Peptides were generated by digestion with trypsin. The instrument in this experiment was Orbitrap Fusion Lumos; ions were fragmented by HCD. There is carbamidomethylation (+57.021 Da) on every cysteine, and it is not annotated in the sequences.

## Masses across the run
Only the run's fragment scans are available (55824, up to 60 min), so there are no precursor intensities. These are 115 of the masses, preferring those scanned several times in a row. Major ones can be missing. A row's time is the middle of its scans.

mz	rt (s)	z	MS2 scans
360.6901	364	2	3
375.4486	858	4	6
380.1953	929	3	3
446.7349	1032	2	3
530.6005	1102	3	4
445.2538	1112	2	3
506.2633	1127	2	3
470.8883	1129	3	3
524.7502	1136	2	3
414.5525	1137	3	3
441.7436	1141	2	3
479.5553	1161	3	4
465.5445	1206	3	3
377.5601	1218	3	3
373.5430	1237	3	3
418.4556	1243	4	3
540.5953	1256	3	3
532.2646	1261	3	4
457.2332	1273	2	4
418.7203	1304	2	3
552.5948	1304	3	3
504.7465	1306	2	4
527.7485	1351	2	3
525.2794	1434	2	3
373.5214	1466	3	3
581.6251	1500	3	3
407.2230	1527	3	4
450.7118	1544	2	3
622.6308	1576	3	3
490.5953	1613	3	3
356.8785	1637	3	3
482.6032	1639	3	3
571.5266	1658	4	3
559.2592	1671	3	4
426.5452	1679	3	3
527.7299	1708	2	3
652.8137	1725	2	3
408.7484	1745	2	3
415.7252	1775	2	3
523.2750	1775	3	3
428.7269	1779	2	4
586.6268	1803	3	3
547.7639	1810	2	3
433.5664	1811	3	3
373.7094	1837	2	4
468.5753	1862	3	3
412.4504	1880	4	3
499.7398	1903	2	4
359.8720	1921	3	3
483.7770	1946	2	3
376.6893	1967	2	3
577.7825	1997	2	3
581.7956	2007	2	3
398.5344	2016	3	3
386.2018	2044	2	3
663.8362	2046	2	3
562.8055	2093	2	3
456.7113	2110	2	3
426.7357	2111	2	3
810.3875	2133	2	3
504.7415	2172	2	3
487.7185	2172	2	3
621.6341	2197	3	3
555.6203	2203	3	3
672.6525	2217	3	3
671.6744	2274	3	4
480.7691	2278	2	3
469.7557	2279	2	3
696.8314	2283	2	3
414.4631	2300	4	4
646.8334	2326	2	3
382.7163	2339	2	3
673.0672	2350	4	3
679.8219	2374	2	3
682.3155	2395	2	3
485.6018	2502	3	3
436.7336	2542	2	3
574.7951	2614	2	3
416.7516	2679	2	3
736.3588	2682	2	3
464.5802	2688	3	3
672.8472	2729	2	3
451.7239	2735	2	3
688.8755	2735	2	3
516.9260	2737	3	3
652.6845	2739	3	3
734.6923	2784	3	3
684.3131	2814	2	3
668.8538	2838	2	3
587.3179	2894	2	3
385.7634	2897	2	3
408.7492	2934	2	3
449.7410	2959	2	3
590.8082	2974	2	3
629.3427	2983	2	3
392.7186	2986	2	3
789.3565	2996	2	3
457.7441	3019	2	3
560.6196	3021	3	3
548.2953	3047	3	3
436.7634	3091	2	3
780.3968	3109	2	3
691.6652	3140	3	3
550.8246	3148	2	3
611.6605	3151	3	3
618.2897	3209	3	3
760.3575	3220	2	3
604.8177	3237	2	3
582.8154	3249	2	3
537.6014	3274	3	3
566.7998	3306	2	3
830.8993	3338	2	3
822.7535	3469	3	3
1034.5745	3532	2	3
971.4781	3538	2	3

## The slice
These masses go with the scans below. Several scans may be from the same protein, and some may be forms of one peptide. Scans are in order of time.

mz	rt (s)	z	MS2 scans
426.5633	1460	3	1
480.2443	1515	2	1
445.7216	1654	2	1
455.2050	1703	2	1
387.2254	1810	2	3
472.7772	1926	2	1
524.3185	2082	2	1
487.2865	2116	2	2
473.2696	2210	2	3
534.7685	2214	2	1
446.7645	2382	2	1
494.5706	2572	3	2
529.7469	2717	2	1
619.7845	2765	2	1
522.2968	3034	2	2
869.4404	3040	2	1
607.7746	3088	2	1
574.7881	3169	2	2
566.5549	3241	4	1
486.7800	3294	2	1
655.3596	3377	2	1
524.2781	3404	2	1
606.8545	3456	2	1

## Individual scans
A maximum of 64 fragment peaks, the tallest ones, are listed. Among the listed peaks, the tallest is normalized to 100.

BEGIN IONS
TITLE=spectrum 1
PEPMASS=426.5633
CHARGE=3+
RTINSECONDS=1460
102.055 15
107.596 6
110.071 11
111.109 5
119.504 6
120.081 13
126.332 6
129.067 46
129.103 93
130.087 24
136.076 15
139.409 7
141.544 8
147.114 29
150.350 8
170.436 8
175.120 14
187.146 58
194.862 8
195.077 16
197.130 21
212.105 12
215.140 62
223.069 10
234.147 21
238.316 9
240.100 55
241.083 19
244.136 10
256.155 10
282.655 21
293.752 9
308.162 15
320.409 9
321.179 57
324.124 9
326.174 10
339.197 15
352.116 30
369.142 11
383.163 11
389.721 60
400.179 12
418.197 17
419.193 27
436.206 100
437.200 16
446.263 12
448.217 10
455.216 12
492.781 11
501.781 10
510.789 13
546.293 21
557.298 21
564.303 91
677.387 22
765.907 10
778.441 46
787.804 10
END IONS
Leading candidate: EQEITIKN[Deamidated]SSK [almost certain]
Ion assignments:
m/z 436.206: y4
m/z 129.103: y1-H2O
m/z 564.303: y5
m/z 215.140: int. IT
m/z 389.721: y7(2+)
m/z 187.146: int. IT-CO
m/z 321.179: y3
m/z 240.100: b2-H2O
m/z 778.441: y7
m/z 147.114: y1
m/z 130.087: y1-NH3
m/z 677.387: y6
m/z 546.293: y5-H2O
m/z 234.147: y2
m/z 197.130: int. IT-H2O
m/z 282.655: y5(2+)
m/z 241.083: b2-NH3
m/z 418.197: y4-H2O
m/z 339.197: y6(2+)
m/z 102.055: a1
m/z 510.789: y9(2+)
m/z 446.263: y8(2+)
m/z 369.142: b3-H2O
m/z 501.781: y9-H2O(2+)

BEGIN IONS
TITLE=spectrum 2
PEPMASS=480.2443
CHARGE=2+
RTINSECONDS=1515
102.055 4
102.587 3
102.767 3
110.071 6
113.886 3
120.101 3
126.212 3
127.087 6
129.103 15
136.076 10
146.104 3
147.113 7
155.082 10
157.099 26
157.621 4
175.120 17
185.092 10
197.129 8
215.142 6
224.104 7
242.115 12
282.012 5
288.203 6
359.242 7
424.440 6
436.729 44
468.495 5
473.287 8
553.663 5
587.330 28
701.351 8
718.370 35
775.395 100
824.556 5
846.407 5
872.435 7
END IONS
Leading candidate: SPGMNNAIR [almost certain]
Ion assignments:
m/z 775.395: y7
m/z 436.729: y8(2+)
m/z 718.370: y6
m/z 587.330: y5
m/z 157.099: a2
m/z 175.120: y1
m/z 242.115: b3
m/z 185.092: b2
m/z 155.082: int. PG
m/z 701.351: y6-NH3
m/z 473.287: y4
m/z 359.242: y3
m/z 224.104: b3-H2O
m/z 872.435: y8
m/z 127.087: int. PG-CO
m/z 288.203: y2

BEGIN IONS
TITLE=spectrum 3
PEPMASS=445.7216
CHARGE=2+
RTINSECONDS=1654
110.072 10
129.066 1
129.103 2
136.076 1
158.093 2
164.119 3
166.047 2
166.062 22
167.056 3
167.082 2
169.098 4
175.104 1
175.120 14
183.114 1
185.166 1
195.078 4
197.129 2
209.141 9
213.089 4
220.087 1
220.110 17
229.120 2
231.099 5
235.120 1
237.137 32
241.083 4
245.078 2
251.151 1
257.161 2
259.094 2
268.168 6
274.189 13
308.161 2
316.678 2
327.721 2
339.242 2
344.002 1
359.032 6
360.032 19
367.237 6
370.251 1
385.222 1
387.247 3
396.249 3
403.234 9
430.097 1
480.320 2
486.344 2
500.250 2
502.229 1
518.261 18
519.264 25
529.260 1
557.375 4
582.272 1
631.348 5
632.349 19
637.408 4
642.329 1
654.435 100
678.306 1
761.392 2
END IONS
Leading candidate: EEIDEVR as its M+1 isotope [almost certain]
Ion assignments:
m/z 519.264: y4 iso1
m/z 632.349: y5 iso1
m/z 518.261: y4
m/z 175.120: y1
m/z 274.189: y2
m/z 403.234: y3
m/z 231.099: a2
m/z 631.348: y5
m/z 241.083: b2-H2O
m/z 259.094: b2
m/z 158.093: y1-NH3
m/z 257.161: y2-NH3
m/z 500.250: y4-H2O
m/z 385.222: y3-H2O

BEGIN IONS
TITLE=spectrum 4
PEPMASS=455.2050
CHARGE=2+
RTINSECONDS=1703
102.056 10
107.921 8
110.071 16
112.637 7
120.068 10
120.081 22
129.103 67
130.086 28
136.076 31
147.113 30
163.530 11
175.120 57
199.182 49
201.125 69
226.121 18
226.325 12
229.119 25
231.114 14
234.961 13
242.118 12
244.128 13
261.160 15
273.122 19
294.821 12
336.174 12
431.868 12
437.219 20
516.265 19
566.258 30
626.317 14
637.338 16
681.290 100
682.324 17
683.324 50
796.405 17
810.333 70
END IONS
Leading candidate: VEDEFDR [almost certain]
Ion assignments:
m/z 681.290: y5
m/z 810.333: y6
m/z 201.125: a2
m/z 175.120: y1
m/z 566.258: y4
m/z 229.119: b2
m/z 120.081: immonium F
m/z 437.219: y3
m/z 273.122: y2-NH3
m/z 102.056: immonium E

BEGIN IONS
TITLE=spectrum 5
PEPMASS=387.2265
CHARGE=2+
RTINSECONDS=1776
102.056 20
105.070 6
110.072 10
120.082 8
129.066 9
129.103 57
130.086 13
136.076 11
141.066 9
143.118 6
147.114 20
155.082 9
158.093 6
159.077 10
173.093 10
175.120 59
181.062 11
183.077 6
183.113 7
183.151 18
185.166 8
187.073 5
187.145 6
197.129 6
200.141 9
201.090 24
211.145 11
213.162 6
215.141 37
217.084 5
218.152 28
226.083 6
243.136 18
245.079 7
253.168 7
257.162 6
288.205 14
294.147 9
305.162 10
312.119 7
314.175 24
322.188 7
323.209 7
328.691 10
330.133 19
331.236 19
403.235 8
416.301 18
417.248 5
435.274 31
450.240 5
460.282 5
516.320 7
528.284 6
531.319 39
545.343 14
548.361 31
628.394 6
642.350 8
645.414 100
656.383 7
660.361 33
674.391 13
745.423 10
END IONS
Leading candidate: LEAELAK [almost certain]
Protein: Plectin (PLEC, Q15149)
Ion assignments:
m/z 129.103: y1-H2O
m/z 531.319: y5
m/z 215.141: a2
m/z 660.361: y6
m/z 218.152: y2
m/z 314.175: b3
m/z 147.114: y1
m/z 102.056: immonium E
m/z 330.133: int. EAE
m/z 331.236: y3
m/z 243.136: b2
m/z 130.086: y1-NH3
m/z 200.141: y2-H2O
m/z 642.350: y6-H2O
m/z 460.282: y4

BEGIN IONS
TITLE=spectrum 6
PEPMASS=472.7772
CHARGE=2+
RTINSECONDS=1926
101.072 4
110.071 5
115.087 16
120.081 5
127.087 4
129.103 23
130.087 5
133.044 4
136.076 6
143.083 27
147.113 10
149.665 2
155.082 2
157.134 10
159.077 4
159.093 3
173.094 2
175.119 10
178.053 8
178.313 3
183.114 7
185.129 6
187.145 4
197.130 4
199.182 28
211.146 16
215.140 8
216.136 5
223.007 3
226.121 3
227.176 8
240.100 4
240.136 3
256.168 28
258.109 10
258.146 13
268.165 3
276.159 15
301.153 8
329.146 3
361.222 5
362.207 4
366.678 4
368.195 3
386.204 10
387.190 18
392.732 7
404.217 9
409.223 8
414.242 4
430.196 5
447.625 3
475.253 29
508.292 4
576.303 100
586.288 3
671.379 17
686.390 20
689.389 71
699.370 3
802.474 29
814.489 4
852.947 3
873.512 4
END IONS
Leading candidate: AALLTAQEK [almost certain]
Ion assignments:
m/z 576.303: y5
m/z 689.389: y6
m/z 475.253: y4
m/z 802.474: y7
m/z 256.168: b3
m/z 199.182: int. LL-CO
m/z 143.083: b2
m/z 129.103: y1-H2O
m/z 387.190: y3-NH3
m/z 671.379: y6-H2O
m/z 115.087: a2
m/z 276.159: y2
m/z 258.146: y2-H2O
m/z 147.113: y1
m/z 386.204: y3-H2O
m/z 157.134: int. AL-CO
m/z 258.109: int. QE
m/z 404.217: y3
m/z 301.153: int. TAQ
m/z 227.176: int. LL
m/z 215.140: int. LT
m/z 392.732: y7-H2O(2+)
m/z 185.129: int. AL
m/z 130.087: y1-NH3
m/z 430.196: int. TAQE
m/z 240.100: int. QE-H2O
m/z 873.512: y8
m/z 187.145: int. LT-CO
m/z 101.072: immonium Q
m/z 197.130: int. LT-H2O
m/z 329.146: int. AQE
m/z 173.094: int. TA
m/z 155.082: int. TA-H2O

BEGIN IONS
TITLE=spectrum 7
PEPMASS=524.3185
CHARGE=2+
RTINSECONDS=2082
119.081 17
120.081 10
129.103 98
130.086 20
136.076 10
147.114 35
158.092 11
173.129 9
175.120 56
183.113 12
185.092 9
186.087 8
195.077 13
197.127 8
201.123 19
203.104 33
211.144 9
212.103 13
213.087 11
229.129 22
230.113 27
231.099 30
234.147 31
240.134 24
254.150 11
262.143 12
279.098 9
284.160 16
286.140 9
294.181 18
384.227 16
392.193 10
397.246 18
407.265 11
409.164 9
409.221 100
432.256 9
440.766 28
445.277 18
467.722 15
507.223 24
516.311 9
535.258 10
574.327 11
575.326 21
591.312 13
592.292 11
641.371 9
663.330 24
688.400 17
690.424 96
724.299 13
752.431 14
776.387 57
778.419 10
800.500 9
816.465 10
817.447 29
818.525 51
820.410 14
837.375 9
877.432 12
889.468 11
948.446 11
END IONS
Leading candidate: TQKPSVLFK [almost certain]
Ion assignments:
m/z 129.103: y1-H2O
m/z 690.424: y6
m/z 818.525: y7
m/z 147.114: y1
m/z 230.113: b2
m/z 130.086: y1-NH3
m/z 294.181: y2
m/z 397.246: int. PSVL
m/z 284.160: int. PSV
m/z 212.103: b2-H2O
m/z 213.087: b2-NH3
m/z 407.265: y3
m/z 120.081: immonium F
m/z 641.371: b6
m/z 800.500: y7-H2O

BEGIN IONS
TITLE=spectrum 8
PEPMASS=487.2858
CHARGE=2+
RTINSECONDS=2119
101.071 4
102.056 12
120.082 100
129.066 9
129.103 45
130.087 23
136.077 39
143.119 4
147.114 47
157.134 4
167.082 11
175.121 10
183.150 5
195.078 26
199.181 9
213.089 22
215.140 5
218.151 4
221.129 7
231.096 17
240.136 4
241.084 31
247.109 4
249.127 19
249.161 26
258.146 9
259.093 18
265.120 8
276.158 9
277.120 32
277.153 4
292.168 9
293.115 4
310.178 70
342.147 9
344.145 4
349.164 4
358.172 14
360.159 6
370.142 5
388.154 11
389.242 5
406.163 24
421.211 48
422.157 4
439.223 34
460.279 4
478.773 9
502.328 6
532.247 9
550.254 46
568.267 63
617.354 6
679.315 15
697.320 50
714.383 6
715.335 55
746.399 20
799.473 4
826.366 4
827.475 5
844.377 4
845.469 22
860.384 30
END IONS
Leading candidate: KVQ[Deamidated]DILEK [highly likely]
Ion assignments:
m/z 147.114: y1
m/z 129.103: y1-H2O
m/z 130.087: y1-NH3
m/z 845.469: y7
m/z 746.399: y6
m/z 102.056: immonium E
m/z 276.158: y2
m/z 478.773: precursor-NH3(2+)
m/z 258.146: y2-H2O
m/z 617.354: y5
m/z 502.328: y4
m/z 389.242: y3

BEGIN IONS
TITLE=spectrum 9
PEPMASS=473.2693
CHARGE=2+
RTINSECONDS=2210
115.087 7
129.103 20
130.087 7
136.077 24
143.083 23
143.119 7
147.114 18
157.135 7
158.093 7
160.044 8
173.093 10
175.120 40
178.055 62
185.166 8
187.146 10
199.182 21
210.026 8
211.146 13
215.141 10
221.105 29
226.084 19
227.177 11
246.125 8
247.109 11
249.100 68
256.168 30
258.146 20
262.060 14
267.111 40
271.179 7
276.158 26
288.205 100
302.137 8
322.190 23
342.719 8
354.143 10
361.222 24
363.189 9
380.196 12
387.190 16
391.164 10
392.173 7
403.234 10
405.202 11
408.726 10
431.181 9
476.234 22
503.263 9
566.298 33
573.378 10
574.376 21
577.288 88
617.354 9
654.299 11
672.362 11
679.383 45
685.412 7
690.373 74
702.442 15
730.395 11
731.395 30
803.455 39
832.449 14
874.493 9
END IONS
Relative to scan 6, the neutral mass is about 0.98 Da heavier. Shared peaks include scan 6's b2, b3, y1 and y2. Shifted by that mass: scan 6's y3 to 405.202, y4 to 476.234, y5 to 577.288, y6 to 690.373, y7 to 803.455.
Leading candidate: AALLTAQ[Deamidated]EK [almost certain]
Ion assignments:
m/z 577.288: y5
m/z 690.373: y6
m/z 803.455: y7
m/z 256.168: b3
m/z 276.158: y2
m/z 143.083: b2
m/z 476.234: y4
m/z 258.146: y2-H2O
m/z 129.103: y1-H2O
m/z 147.114: y1
m/z 387.190: y3-H2O
m/z 672.362: y6-H2O
m/z 405.202: y3
m/z 874.493: y8
m/z 431.181: int. TAQ[Deamidated]E
m/z 302.137: int. TAQ[Deamidated]
m/z 115.087: a2
m/z 130.087: y1-NH3

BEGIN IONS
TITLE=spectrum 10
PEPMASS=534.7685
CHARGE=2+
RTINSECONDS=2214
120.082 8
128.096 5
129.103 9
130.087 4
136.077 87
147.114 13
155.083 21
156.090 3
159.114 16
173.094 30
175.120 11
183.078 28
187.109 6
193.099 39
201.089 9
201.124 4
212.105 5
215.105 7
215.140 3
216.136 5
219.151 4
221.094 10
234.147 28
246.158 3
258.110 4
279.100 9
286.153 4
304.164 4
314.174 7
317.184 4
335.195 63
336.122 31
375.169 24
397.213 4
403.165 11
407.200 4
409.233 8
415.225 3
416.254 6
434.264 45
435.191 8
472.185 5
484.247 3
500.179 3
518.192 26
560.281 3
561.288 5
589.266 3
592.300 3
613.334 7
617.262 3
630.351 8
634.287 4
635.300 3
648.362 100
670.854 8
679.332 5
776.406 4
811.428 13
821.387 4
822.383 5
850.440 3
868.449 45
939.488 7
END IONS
Leading candidate: EAGYDVVTSK [almost certain]
Ion assignments:
m/z 648.362: y6
m/z 136.077: immonium Y
m/z 335.195: y3
m/z 868.449: y8
m/z 434.264: y4
m/z 193.099: int. GY-CO
m/z 336.122: int. GYD
m/z 173.094: a2
m/z 234.147: y2
m/z 183.078: b2-H2O
m/z 518.192: b5-H2O
m/z 811.428: y7
m/z 147.114: y1
m/z 403.165: b4-H2O
m/z 221.094: int. GY
m/z 129.103: y1-H2O
m/z 279.100: int. YD
m/z 201.089: b2
m/z 435.191: int. GYDV
m/z 630.351: y6-H2O
m/z 314.174: int. DVV
m/z 939.488: y9
m/z 215.105: int. DV
m/z 187.109: int. DV-CO
m/z 416.254: y4-H2O
m/z 216.136: y2-H2O
m/z 258.110: b3
m/z 130.087: y1-NH3
m/z 317.184: y3-H2O
m/z 201.124: int. VT
m/z 397.213: y7-H2O(2+)
m/z 415.225: int. DVVT
m/z 617.262: b6-H2O
m/z 850.440: y8-H2O

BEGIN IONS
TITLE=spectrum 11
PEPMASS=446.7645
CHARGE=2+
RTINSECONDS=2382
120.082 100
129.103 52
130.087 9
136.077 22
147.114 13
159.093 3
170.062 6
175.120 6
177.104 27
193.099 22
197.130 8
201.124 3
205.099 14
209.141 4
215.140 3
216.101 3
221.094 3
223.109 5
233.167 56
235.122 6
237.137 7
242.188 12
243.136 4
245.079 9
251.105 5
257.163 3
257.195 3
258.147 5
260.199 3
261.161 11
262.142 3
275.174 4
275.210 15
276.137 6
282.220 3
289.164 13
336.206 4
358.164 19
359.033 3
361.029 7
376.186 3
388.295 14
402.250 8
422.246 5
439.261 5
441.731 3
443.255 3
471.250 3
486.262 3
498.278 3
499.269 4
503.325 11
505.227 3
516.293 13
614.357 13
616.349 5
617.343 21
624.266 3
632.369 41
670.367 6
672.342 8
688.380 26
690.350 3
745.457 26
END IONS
Leading candidate: FLEDLKK [almost certain]
Ion assignments:
m/z 120.082: immonium F
m/z 233.167: a2
m/z 129.103: y1-H2O
m/z 632.369: y5
m/z 745.457: y6
m/z 358.164: int. LED
m/z 275.210: y2
m/z 388.295: y3
m/z 147.114: y1
m/z 614.357: y5-H2O
m/z 242.188: int. LK
m/z 503.325: y4
m/z 261.161: b2
m/z 130.087: y1-NH3
m/z 245.079: int. ED
m/z 243.136: int. LE
m/z 486.262: int. EDLK
m/z 215.140: int. LE-CO
m/z 505.227: b4
m/z 471.250: int. LEDL

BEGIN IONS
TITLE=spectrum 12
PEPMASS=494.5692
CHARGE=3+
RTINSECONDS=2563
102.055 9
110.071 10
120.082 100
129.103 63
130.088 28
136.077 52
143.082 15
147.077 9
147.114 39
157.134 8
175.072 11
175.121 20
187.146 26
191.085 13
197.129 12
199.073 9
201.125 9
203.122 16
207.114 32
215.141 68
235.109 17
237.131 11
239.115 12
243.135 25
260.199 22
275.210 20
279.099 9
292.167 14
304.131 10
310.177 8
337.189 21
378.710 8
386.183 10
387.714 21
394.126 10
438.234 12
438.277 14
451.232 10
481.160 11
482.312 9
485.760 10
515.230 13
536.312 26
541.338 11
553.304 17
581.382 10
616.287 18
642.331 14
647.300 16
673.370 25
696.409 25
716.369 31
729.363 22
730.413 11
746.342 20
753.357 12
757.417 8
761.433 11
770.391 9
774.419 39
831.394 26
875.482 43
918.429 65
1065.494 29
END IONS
Leading candidate: IESSFSDYDYKK [almost certain]
Ion assignments:
m/z 120.082: immonium F
m/z 215.141: a2
m/z 918.429: y7
m/z 129.103: y1-H2O
m/z 136.077: immonium Y
m/z 147.114: y1
m/z 716.369: y5
m/z 1065.494: y8
m/z 130.088: y1-NH3
m/z 831.394: y6
m/z 243.135: b2
m/z 275.210: y2
m/z 553.304: y4
m/z 438.277: y3
m/z 481.160: int. SDYD
m/z 394.126: int. DYD
m/z 102.055: immonium E

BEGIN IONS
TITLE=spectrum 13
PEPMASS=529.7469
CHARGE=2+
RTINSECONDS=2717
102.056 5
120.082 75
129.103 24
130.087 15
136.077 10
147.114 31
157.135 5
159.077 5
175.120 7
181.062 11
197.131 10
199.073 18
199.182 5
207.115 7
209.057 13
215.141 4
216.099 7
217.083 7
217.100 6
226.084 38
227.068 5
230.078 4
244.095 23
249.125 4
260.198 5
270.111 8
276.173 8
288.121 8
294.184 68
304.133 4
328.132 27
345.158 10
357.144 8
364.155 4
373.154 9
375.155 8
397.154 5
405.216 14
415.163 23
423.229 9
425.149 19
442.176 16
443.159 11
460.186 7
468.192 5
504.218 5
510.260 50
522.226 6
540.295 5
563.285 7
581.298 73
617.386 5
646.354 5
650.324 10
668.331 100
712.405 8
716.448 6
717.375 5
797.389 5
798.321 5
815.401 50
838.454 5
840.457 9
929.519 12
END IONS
Leading candidate: ENFSASEFK [almost certain]
Ion assignments:
m/z 668.331: y6
m/z 120.082: immonium F
m/z 581.298: y5
m/z 294.184: y2
m/z 815.401: y7
m/z 510.260: y4
m/z 226.084: b2-H2O
m/z 147.114: y1
m/z 129.103: y1-H2O
m/z 244.095: b2
m/z 199.073: int. SE-H2O
m/z 130.087: y1-NH3
m/z 405.216: y3-H2O
m/z 650.324: y6-H2O
m/z 423.229: y3
m/z 373.154: b3-H2O
m/z 270.111: int. ASE-H2O
m/z 276.173: y2-H2O
m/z 375.155: int. SASE
m/z 288.121: int. ASE
m/z 460.186: b4-H2O
m/z 216.099: a2
m/z 563.285: y5-H2O
m/z 217.083: int. SE
m/z 159.077: int. SA
m/z 227.068: b2-NH3
m/z 102.056: a1
m/z 797.389: y7-H2O
m/z 364.155: int. SEF

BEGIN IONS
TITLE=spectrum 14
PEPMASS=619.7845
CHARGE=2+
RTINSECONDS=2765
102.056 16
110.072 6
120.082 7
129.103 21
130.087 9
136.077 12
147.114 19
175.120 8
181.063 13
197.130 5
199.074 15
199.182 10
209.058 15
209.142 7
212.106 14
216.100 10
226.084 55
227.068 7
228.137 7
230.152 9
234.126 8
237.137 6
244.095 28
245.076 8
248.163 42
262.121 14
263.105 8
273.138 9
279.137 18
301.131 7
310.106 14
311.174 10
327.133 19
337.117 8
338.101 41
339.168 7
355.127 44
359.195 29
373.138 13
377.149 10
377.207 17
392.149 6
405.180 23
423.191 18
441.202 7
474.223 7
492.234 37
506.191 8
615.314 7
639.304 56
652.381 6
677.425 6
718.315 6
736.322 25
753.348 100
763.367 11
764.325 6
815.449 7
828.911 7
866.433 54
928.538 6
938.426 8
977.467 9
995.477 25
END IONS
Leading candidate: ENELNFDETK [almost certain]
Ion assignments:
m/z 753.348: y6
m/z 639.304: y5
m/z 226.084: b2-H2O
m/z 866.433: y7
m/z 355.127: b3-H2O
m/z 248.163: y2
m/z 492.234: y4
m/z 359.195: y3-H2O
m/z 244.095: b2
m/z 736.322: y6-NH3
m/z 995.477: y8
m/z 129.103: y1-H2O
m/z 147.114: y1
m/z 377.207: y3
m/z 102.056: a1
m/z 262.121: int. NF
m/z 373.138: b3
m/z 377.149: int. NFD
m/z 216.100: a2
m/z 130.087: y1-NH3
m/z 230.152: y2-H2O
m/z 977.467: y8-H2O
m/z 506.191: int. NFDE
m/z 234.126: int. NF-CO
m/z 263.105: int. FD
m/z 474.223: y4-H2O
m/z 227.068: b2-NH3
m/z 228.137: int. LN
m/z 120.082: immonium F
m/z 392.149: int. FDE

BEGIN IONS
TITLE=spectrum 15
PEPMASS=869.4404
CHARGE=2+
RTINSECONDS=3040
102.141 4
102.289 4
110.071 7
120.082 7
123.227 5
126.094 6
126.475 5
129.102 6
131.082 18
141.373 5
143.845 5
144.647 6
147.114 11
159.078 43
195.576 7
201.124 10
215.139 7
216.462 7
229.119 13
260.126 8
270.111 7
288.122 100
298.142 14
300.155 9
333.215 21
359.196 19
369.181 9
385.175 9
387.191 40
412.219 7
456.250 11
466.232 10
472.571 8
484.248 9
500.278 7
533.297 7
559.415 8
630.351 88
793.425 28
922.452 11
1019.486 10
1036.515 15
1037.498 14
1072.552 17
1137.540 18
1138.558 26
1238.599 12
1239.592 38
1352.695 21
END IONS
Leading candidate: SAEVLTTNEYPAESVK [almost certain]
Ion assignments:
m/z 288.122: b3
m/z 630.351: y6
m/z 159.078: b2
m/z 387.191: b4
m/z 793.425: y7
m/z 333.215: y3
m/z 359.196: a4
m/z 1137.540: y10
m/z 131.082: a2
m/z 1036.515: y9
m/z 298.142: int. PAE
m/z 229.119: int. EV
m/z 1238.599: y11
m/z 147.114: y1
m/z 922.452: y8
m/z 201.124: int. EV-CO
m/z 1019.486: y9-NH3
m/z 369.181: b4-H2O
m/z 385.175: int. PAES
m/z 260.126: a3
m/z 533.297: y5
m/z 270.111: b3-H2O
m/z 215.139: int. LT
m/z 500.278: b5
m/z 129.102: y1-H2O

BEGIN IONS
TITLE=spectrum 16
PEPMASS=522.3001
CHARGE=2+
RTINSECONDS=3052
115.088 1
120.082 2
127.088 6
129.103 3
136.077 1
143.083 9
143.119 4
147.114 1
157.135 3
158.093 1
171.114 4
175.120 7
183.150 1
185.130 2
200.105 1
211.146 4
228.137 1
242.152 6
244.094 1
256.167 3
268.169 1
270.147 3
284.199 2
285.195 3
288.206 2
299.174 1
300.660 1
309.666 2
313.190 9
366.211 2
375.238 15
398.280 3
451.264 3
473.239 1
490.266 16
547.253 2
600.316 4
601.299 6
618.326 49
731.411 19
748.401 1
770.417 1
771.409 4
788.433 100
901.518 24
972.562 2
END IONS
Leading candidate: AALGIQDSLR [almost certain]
Ion assignments:
m/z 788.433: y7
m/z 618.326: y5
m/z 901.518: y8
m/z 731.411: y6
m/z 490.266: y4
m/z 375.238: y3
m/z 313.190: b4
m/z 143.083: b2
m/z 175.120: y1
m/z 601.299: y5-NH3
m/z 242.152: int. IQ
m/z 171.114: int. LG
m/z 143.119: int. LG-CO
m/z 600.316: y5-H2O
m/z 771.409: y7-NH3
m/z 157.135: int. AL-CO
m/z 256.167: b3
m/z 451.264: y8(2+)
m/z 285.195: a4
m/z 366.211: y6(2+)
m/z 185.130: int. AL
m/z 288.206: y2
m/z 284.199: int. LGI
m/z 309.666: y5(2+)
m/z 972.562: y9
m/z 300.660: y5-H2O(2+)
m/z 115.088: a2
m/z 770.417: y7-H2O
m/z 244.094: int. QD
m/z 158.093: y1-NH3
m/z 473.239: y4-NH3
m/z 299.174: int. GIQ

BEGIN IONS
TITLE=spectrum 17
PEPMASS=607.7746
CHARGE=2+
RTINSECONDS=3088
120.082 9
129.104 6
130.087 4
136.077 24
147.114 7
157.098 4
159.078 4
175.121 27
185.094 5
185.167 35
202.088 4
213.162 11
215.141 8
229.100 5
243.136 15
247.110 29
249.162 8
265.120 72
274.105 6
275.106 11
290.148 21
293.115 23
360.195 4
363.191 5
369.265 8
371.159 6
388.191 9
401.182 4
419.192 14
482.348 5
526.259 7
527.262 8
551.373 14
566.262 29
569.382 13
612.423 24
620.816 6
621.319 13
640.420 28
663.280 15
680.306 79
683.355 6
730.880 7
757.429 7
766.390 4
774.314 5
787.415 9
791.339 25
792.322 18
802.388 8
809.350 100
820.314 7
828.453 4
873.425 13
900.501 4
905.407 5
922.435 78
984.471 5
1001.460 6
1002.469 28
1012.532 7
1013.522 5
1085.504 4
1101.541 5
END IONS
Leading candidate: EYLENFEDR [almost certain]
Ion assignments:
m/z 809.350: y6
m/z 680.306: y5
m/z 922.435: y7
m/z 265.120: a2
m/z 566.262: y4
m/z 175.121: y1
m/z 791.339: y6-H2O
m/z 136.077: immonium Y
m/z 293.115: b2
m/z 290.148: y2
m/z 792.322: y6-NH3
m/z 663.280: y5-NH3
m/z 243.136: int. LE
m/z 419.192: y3
m/z 275.106: b2-H2O
m/z 120.082: immonium F
m/z 388.191: b3-H2O
m/z 215.141: int. LE-CO
m/z 905.407: y7-NH3
m/z 1085.504: y8
m/z 401.182: y3-H2O

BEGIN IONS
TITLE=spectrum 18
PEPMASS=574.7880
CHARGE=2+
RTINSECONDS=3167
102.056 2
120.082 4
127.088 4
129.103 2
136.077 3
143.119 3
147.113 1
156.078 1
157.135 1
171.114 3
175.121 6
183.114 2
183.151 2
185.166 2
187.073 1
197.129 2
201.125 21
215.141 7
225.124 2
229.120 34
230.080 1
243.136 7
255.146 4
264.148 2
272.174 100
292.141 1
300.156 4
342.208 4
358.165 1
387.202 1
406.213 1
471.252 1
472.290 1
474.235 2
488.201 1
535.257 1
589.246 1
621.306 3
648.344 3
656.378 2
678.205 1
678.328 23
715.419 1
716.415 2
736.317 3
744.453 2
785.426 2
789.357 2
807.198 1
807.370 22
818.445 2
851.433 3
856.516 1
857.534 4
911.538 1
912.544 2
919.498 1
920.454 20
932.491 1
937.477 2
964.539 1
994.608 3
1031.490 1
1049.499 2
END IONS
Leading candidate: VEIEGFSDPR [almost certain]
Ion assignments:
m/z 272.174: y2
m/z 229.120: b2
m/z 678.328: y6
m/z 807.370: y7
m/z 201.125: a2
m/z 920.454: y8
m/z 215.141: int. EI-CO
m/z 243.136: int. EI
m/z 175.121: y1
m/z 120.082: immonium F
m/z 255.146: y2-NH3
m/z 300.156: int. IEG
m/z 342.208: b3
m/z 621.306: y5
m/z 1049.499: y9
m/z 789.357: y7-H2O
m/z 474.235: y4
m/z 102.056: immonium E
m/z 225.124: int. EI-H2O
m/z 1031.490: y9-H2O
m/z 387.202: y3
m/z 187.073: int. EG
m/z 471.252: b4

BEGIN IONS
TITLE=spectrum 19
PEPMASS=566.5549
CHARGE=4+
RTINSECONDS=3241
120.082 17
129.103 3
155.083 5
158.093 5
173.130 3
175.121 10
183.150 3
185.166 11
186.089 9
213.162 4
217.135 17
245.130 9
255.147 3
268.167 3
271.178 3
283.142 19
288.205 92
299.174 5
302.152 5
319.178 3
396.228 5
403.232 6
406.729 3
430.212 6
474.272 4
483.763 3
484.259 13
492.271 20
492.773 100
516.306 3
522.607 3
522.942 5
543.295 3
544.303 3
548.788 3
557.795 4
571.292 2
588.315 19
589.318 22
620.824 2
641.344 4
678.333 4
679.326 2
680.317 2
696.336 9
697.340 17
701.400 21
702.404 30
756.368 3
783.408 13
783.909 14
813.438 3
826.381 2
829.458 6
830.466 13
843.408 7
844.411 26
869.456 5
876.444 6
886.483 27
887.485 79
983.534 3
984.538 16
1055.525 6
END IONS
Leading candidate: VINALGEPIDGKGEIDSEIHR as its M+1 isotope [highly likely]
Ion assignments:
m/z 783.909: y14(2+) iso1
m/z 783.408: y14(2+)
m/z 185.166: a2
m/z 175.121: y1
m/z 876.444: y16(2+)
m/z 1055.525: y9
m/z 522.942: y14(3+) iso1
m/z 158.093: y1-NH3
m/z 869.456: y7
m/z 641.344: y5
m/z 678.333: y12(2+)
m/z 213.162: b2
m/z 756.368: y6
m/z 522.607: y14(3+)
m/z 620.824: y11(2+)

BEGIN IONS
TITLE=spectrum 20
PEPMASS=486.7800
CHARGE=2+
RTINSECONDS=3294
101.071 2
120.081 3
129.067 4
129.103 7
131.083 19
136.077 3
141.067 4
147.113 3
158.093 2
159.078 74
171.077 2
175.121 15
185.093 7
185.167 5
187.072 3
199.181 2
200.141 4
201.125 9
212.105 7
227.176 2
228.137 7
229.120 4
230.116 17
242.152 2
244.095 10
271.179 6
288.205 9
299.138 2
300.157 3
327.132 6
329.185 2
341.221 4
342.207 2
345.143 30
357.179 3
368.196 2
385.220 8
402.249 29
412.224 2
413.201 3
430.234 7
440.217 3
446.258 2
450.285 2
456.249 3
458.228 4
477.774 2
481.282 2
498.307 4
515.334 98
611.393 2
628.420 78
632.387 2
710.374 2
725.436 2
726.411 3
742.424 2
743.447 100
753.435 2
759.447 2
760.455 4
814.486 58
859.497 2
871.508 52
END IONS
Leading candidate: TGADILNIR [almost certain]
Ion assignments:
m/z 743.447: y6
m/z 515.334: y4
m/z 628.420: y5
m/z 159.078: b2
m/z 814.486: y7
m/z 871.508: y8
m/z 345.143: b4
m/z 402.249: y3
m/z 131.083: a2
m/z 230.116: b3
m/z 175.121: y1
m/z 244.095: int. GAD
m/z 288.205: y2
m/z 201.125: int. DI-CO
m/z 385.220: y3-NH3
m/z 212.105: b3-H2O
m/z 228.137: int. LN
m/z 430.234: a5
m/z 327.132: b4-H2O
m/z 271.179: y2-NH3
m/z 341.221: int. ILN
m/z 498.307: y4-NH3
m/z 229.120: int. DI
m/z 129.067: int. GA
m/z 200.141: int. LN-CO
m/z 458.228: b5
m/z 141.067: b2-H2O
m/z 300.157: int. ADI
m/z 187.072: int. AD
m/z 357.179: int. GADI
m/z 440.217: b5-H2O
m/z 456.249: int. DILN
m/z 477.774: precursor-H2O(2+)
m/z 725.436: y6-H2O
m/z 199.181: int. IL-CO
m/z 342.207: int. DIL
m/z 101.071: int. GA-CO
m/z 227.176: int. IL
m/z 611.393: y5-NH3
m/z 158.093: y1-NH3

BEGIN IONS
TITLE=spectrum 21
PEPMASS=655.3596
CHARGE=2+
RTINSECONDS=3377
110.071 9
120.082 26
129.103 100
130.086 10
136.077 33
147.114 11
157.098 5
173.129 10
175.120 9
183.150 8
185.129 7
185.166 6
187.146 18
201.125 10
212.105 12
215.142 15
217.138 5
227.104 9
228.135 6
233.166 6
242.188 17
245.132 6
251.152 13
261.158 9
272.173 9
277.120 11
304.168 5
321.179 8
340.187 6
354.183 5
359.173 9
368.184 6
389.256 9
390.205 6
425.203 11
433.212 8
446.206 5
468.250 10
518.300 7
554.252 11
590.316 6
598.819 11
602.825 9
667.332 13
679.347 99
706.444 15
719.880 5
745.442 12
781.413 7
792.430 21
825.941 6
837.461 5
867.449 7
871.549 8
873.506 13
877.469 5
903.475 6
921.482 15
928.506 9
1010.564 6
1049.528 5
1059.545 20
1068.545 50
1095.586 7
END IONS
Leading candidate: LKFEIPNFSSK [highly likely]
Ion assignments:
m/z 129.103: y1-H2O
m/z 679.347: y6
m/z 1068.545: y9
m/z 120.082: immonium F
m/z 792.430: y7
m/z 242.188: b2
m/z 921.482: y8
m/z 598.819: y10(2+)
m/z 147.114: y1
m/z 468.250: y4
m/z 130.086: y1-NH3
m/z 359.173: int. PNF
m/z 389.256: b3
m/z 321.179: y3
m/z 518.300: b4
m/z 590.316: y10-NH3(2+)
m/z 340.187: int. EIP
m/z 390.205: int. FEI
m/z 446.206: int. PNFS

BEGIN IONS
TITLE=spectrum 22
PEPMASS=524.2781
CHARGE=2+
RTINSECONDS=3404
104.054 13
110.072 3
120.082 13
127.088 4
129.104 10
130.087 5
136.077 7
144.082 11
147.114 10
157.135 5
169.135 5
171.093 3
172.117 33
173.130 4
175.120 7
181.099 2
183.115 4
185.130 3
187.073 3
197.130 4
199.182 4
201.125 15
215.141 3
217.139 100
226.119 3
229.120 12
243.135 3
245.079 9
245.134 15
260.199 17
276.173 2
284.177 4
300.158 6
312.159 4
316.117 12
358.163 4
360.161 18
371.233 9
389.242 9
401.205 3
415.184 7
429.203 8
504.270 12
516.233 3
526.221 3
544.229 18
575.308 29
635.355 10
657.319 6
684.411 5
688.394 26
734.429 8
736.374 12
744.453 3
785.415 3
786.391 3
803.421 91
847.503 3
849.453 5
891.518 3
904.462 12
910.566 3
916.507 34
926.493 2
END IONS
Leading candidate: MLDIADELK [almost certain]
Ion assignments:
m/z 217.139: a2
m/z 803.421: y7
m/z 916.507: y8
m/z 575.308: y5
m/z 688.394: y6
m/z 360.161: b3
m/z 260.199: y2
m/z 245.134: b2
m/z 201.125: int. LD-CO
m/z 104.054: immonium M
m/z 504.270: y4
m/z 229.120: int. LD
m/z 316.117: int. ADE
m/z 147.114: y1
m/z 129.104: y1-H2O
m/z 245.079: int. DE
m/z 371.233: y3-H2O
m/z 389.242: y3
m/z 429.203: int. IADE
m/z 415.184: int. DIAD
m/z 300.158: int. DIA
m/z 157.135: int. IA-CO
m/z 130.087: y1-NH3
m/z 358.163: int. DEL
m/z 785.415: y7-H2O
m/z 215.141: int. EL-CO
m/z 185.130: int. IA
m/z 187.073: int. AD
m/z 786.391: y7-NH3
m/z 243.135: int. EL

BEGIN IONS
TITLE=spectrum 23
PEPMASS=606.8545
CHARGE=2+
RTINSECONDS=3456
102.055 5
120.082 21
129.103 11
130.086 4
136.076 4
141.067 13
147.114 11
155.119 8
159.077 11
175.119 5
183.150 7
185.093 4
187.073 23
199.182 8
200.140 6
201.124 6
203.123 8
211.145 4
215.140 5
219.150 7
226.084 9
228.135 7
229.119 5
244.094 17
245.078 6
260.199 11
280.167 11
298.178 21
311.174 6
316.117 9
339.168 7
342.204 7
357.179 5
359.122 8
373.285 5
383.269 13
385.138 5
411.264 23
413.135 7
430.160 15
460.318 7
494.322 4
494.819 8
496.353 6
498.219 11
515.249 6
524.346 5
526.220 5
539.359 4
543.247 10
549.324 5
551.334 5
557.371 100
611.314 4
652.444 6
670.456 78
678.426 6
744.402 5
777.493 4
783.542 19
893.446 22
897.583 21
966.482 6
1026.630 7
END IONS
Leading candidate: ADENILPSLLK [highly likely]
Ion assignments:
m/z 557.371: y5
m/z 670.456: y6
m/z 411.264: int. ILPS
m/z 187.073: b2
m/z 298.178: int. LPS
m/z 897.583: y8
m/z 783.542: y7
m/z 244.094: int. EN
m/z 430.160: b4
m/z 383.269: y7-H2O(2+)
m/z 159.077: a2
m/z 280.167: int. LPS-H2O
m/z 260.199: y2
m/z 129.103: y1-H2O
m/z 147.114: y1
m/z 543.247: b5
m/z 316.117: b3
m/z 226.084: int. EN-H2O
m/z 359.122: int. DEN
m/z 460.318: y4
m/z 413.135: b4-NH3
m/z 339.168: int. ENI-H2O
m/z 1026.630: y9
m/z 228.135: int. NI
m/z 183.150: int. LP-CO
m/z 245.078: int. DE
m/z 200.140: int. NI-CO
m/z 201.124: int. SL
m/z 652.444: y6-H2O
m/z 515.249: a5
m/z 357.179: int. ENI
m/z 102.055: immonium E
m/z 526.220: b5-NH3
m/z 373.285: y3
m/z 539.359: y5-H2O
m/z 130.086: y1-NH3
m/z 211.145: int. LP
m/z 185.093: int. PS

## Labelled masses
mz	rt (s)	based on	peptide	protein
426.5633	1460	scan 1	EQEITIKN[Deamidated]SSK	-
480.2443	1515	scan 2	SPGMNNAIR	-
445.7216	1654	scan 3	EEIDEVR as its M+1 isotope	-
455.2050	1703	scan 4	VEDEFDR	-
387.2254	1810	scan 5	LEAELAK	PLEC
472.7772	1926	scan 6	AALLTAQEK	-
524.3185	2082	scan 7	TQKPSVLFK	-
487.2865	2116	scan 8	KVQ[Deamidated]DILEK	-
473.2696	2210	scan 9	AALLTAQ[Deamidated]EK	-
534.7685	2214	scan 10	EAGYDVVTSK	-
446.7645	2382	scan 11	FLEDLKK	-
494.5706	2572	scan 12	IESSFSDYDYKK	-
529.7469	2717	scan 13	ENFSASEFK	-
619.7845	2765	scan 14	ENELNFDETK	-
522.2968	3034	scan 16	AALGIQDSLR	-
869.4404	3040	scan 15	SAEVLTTNEYPAESVK	-
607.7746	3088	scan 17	EYLENFEDR	-
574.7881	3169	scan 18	VEIEGFSDPR	-
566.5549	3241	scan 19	VINALGEPIDGKGEIDSEIHR as its M+1 isotope	-
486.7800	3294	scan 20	TGADILNIR	-
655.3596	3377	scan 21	LKFEIPNFSSK	-
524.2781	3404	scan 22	MLDIADELK	-
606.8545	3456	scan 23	ADENILPSLLK	-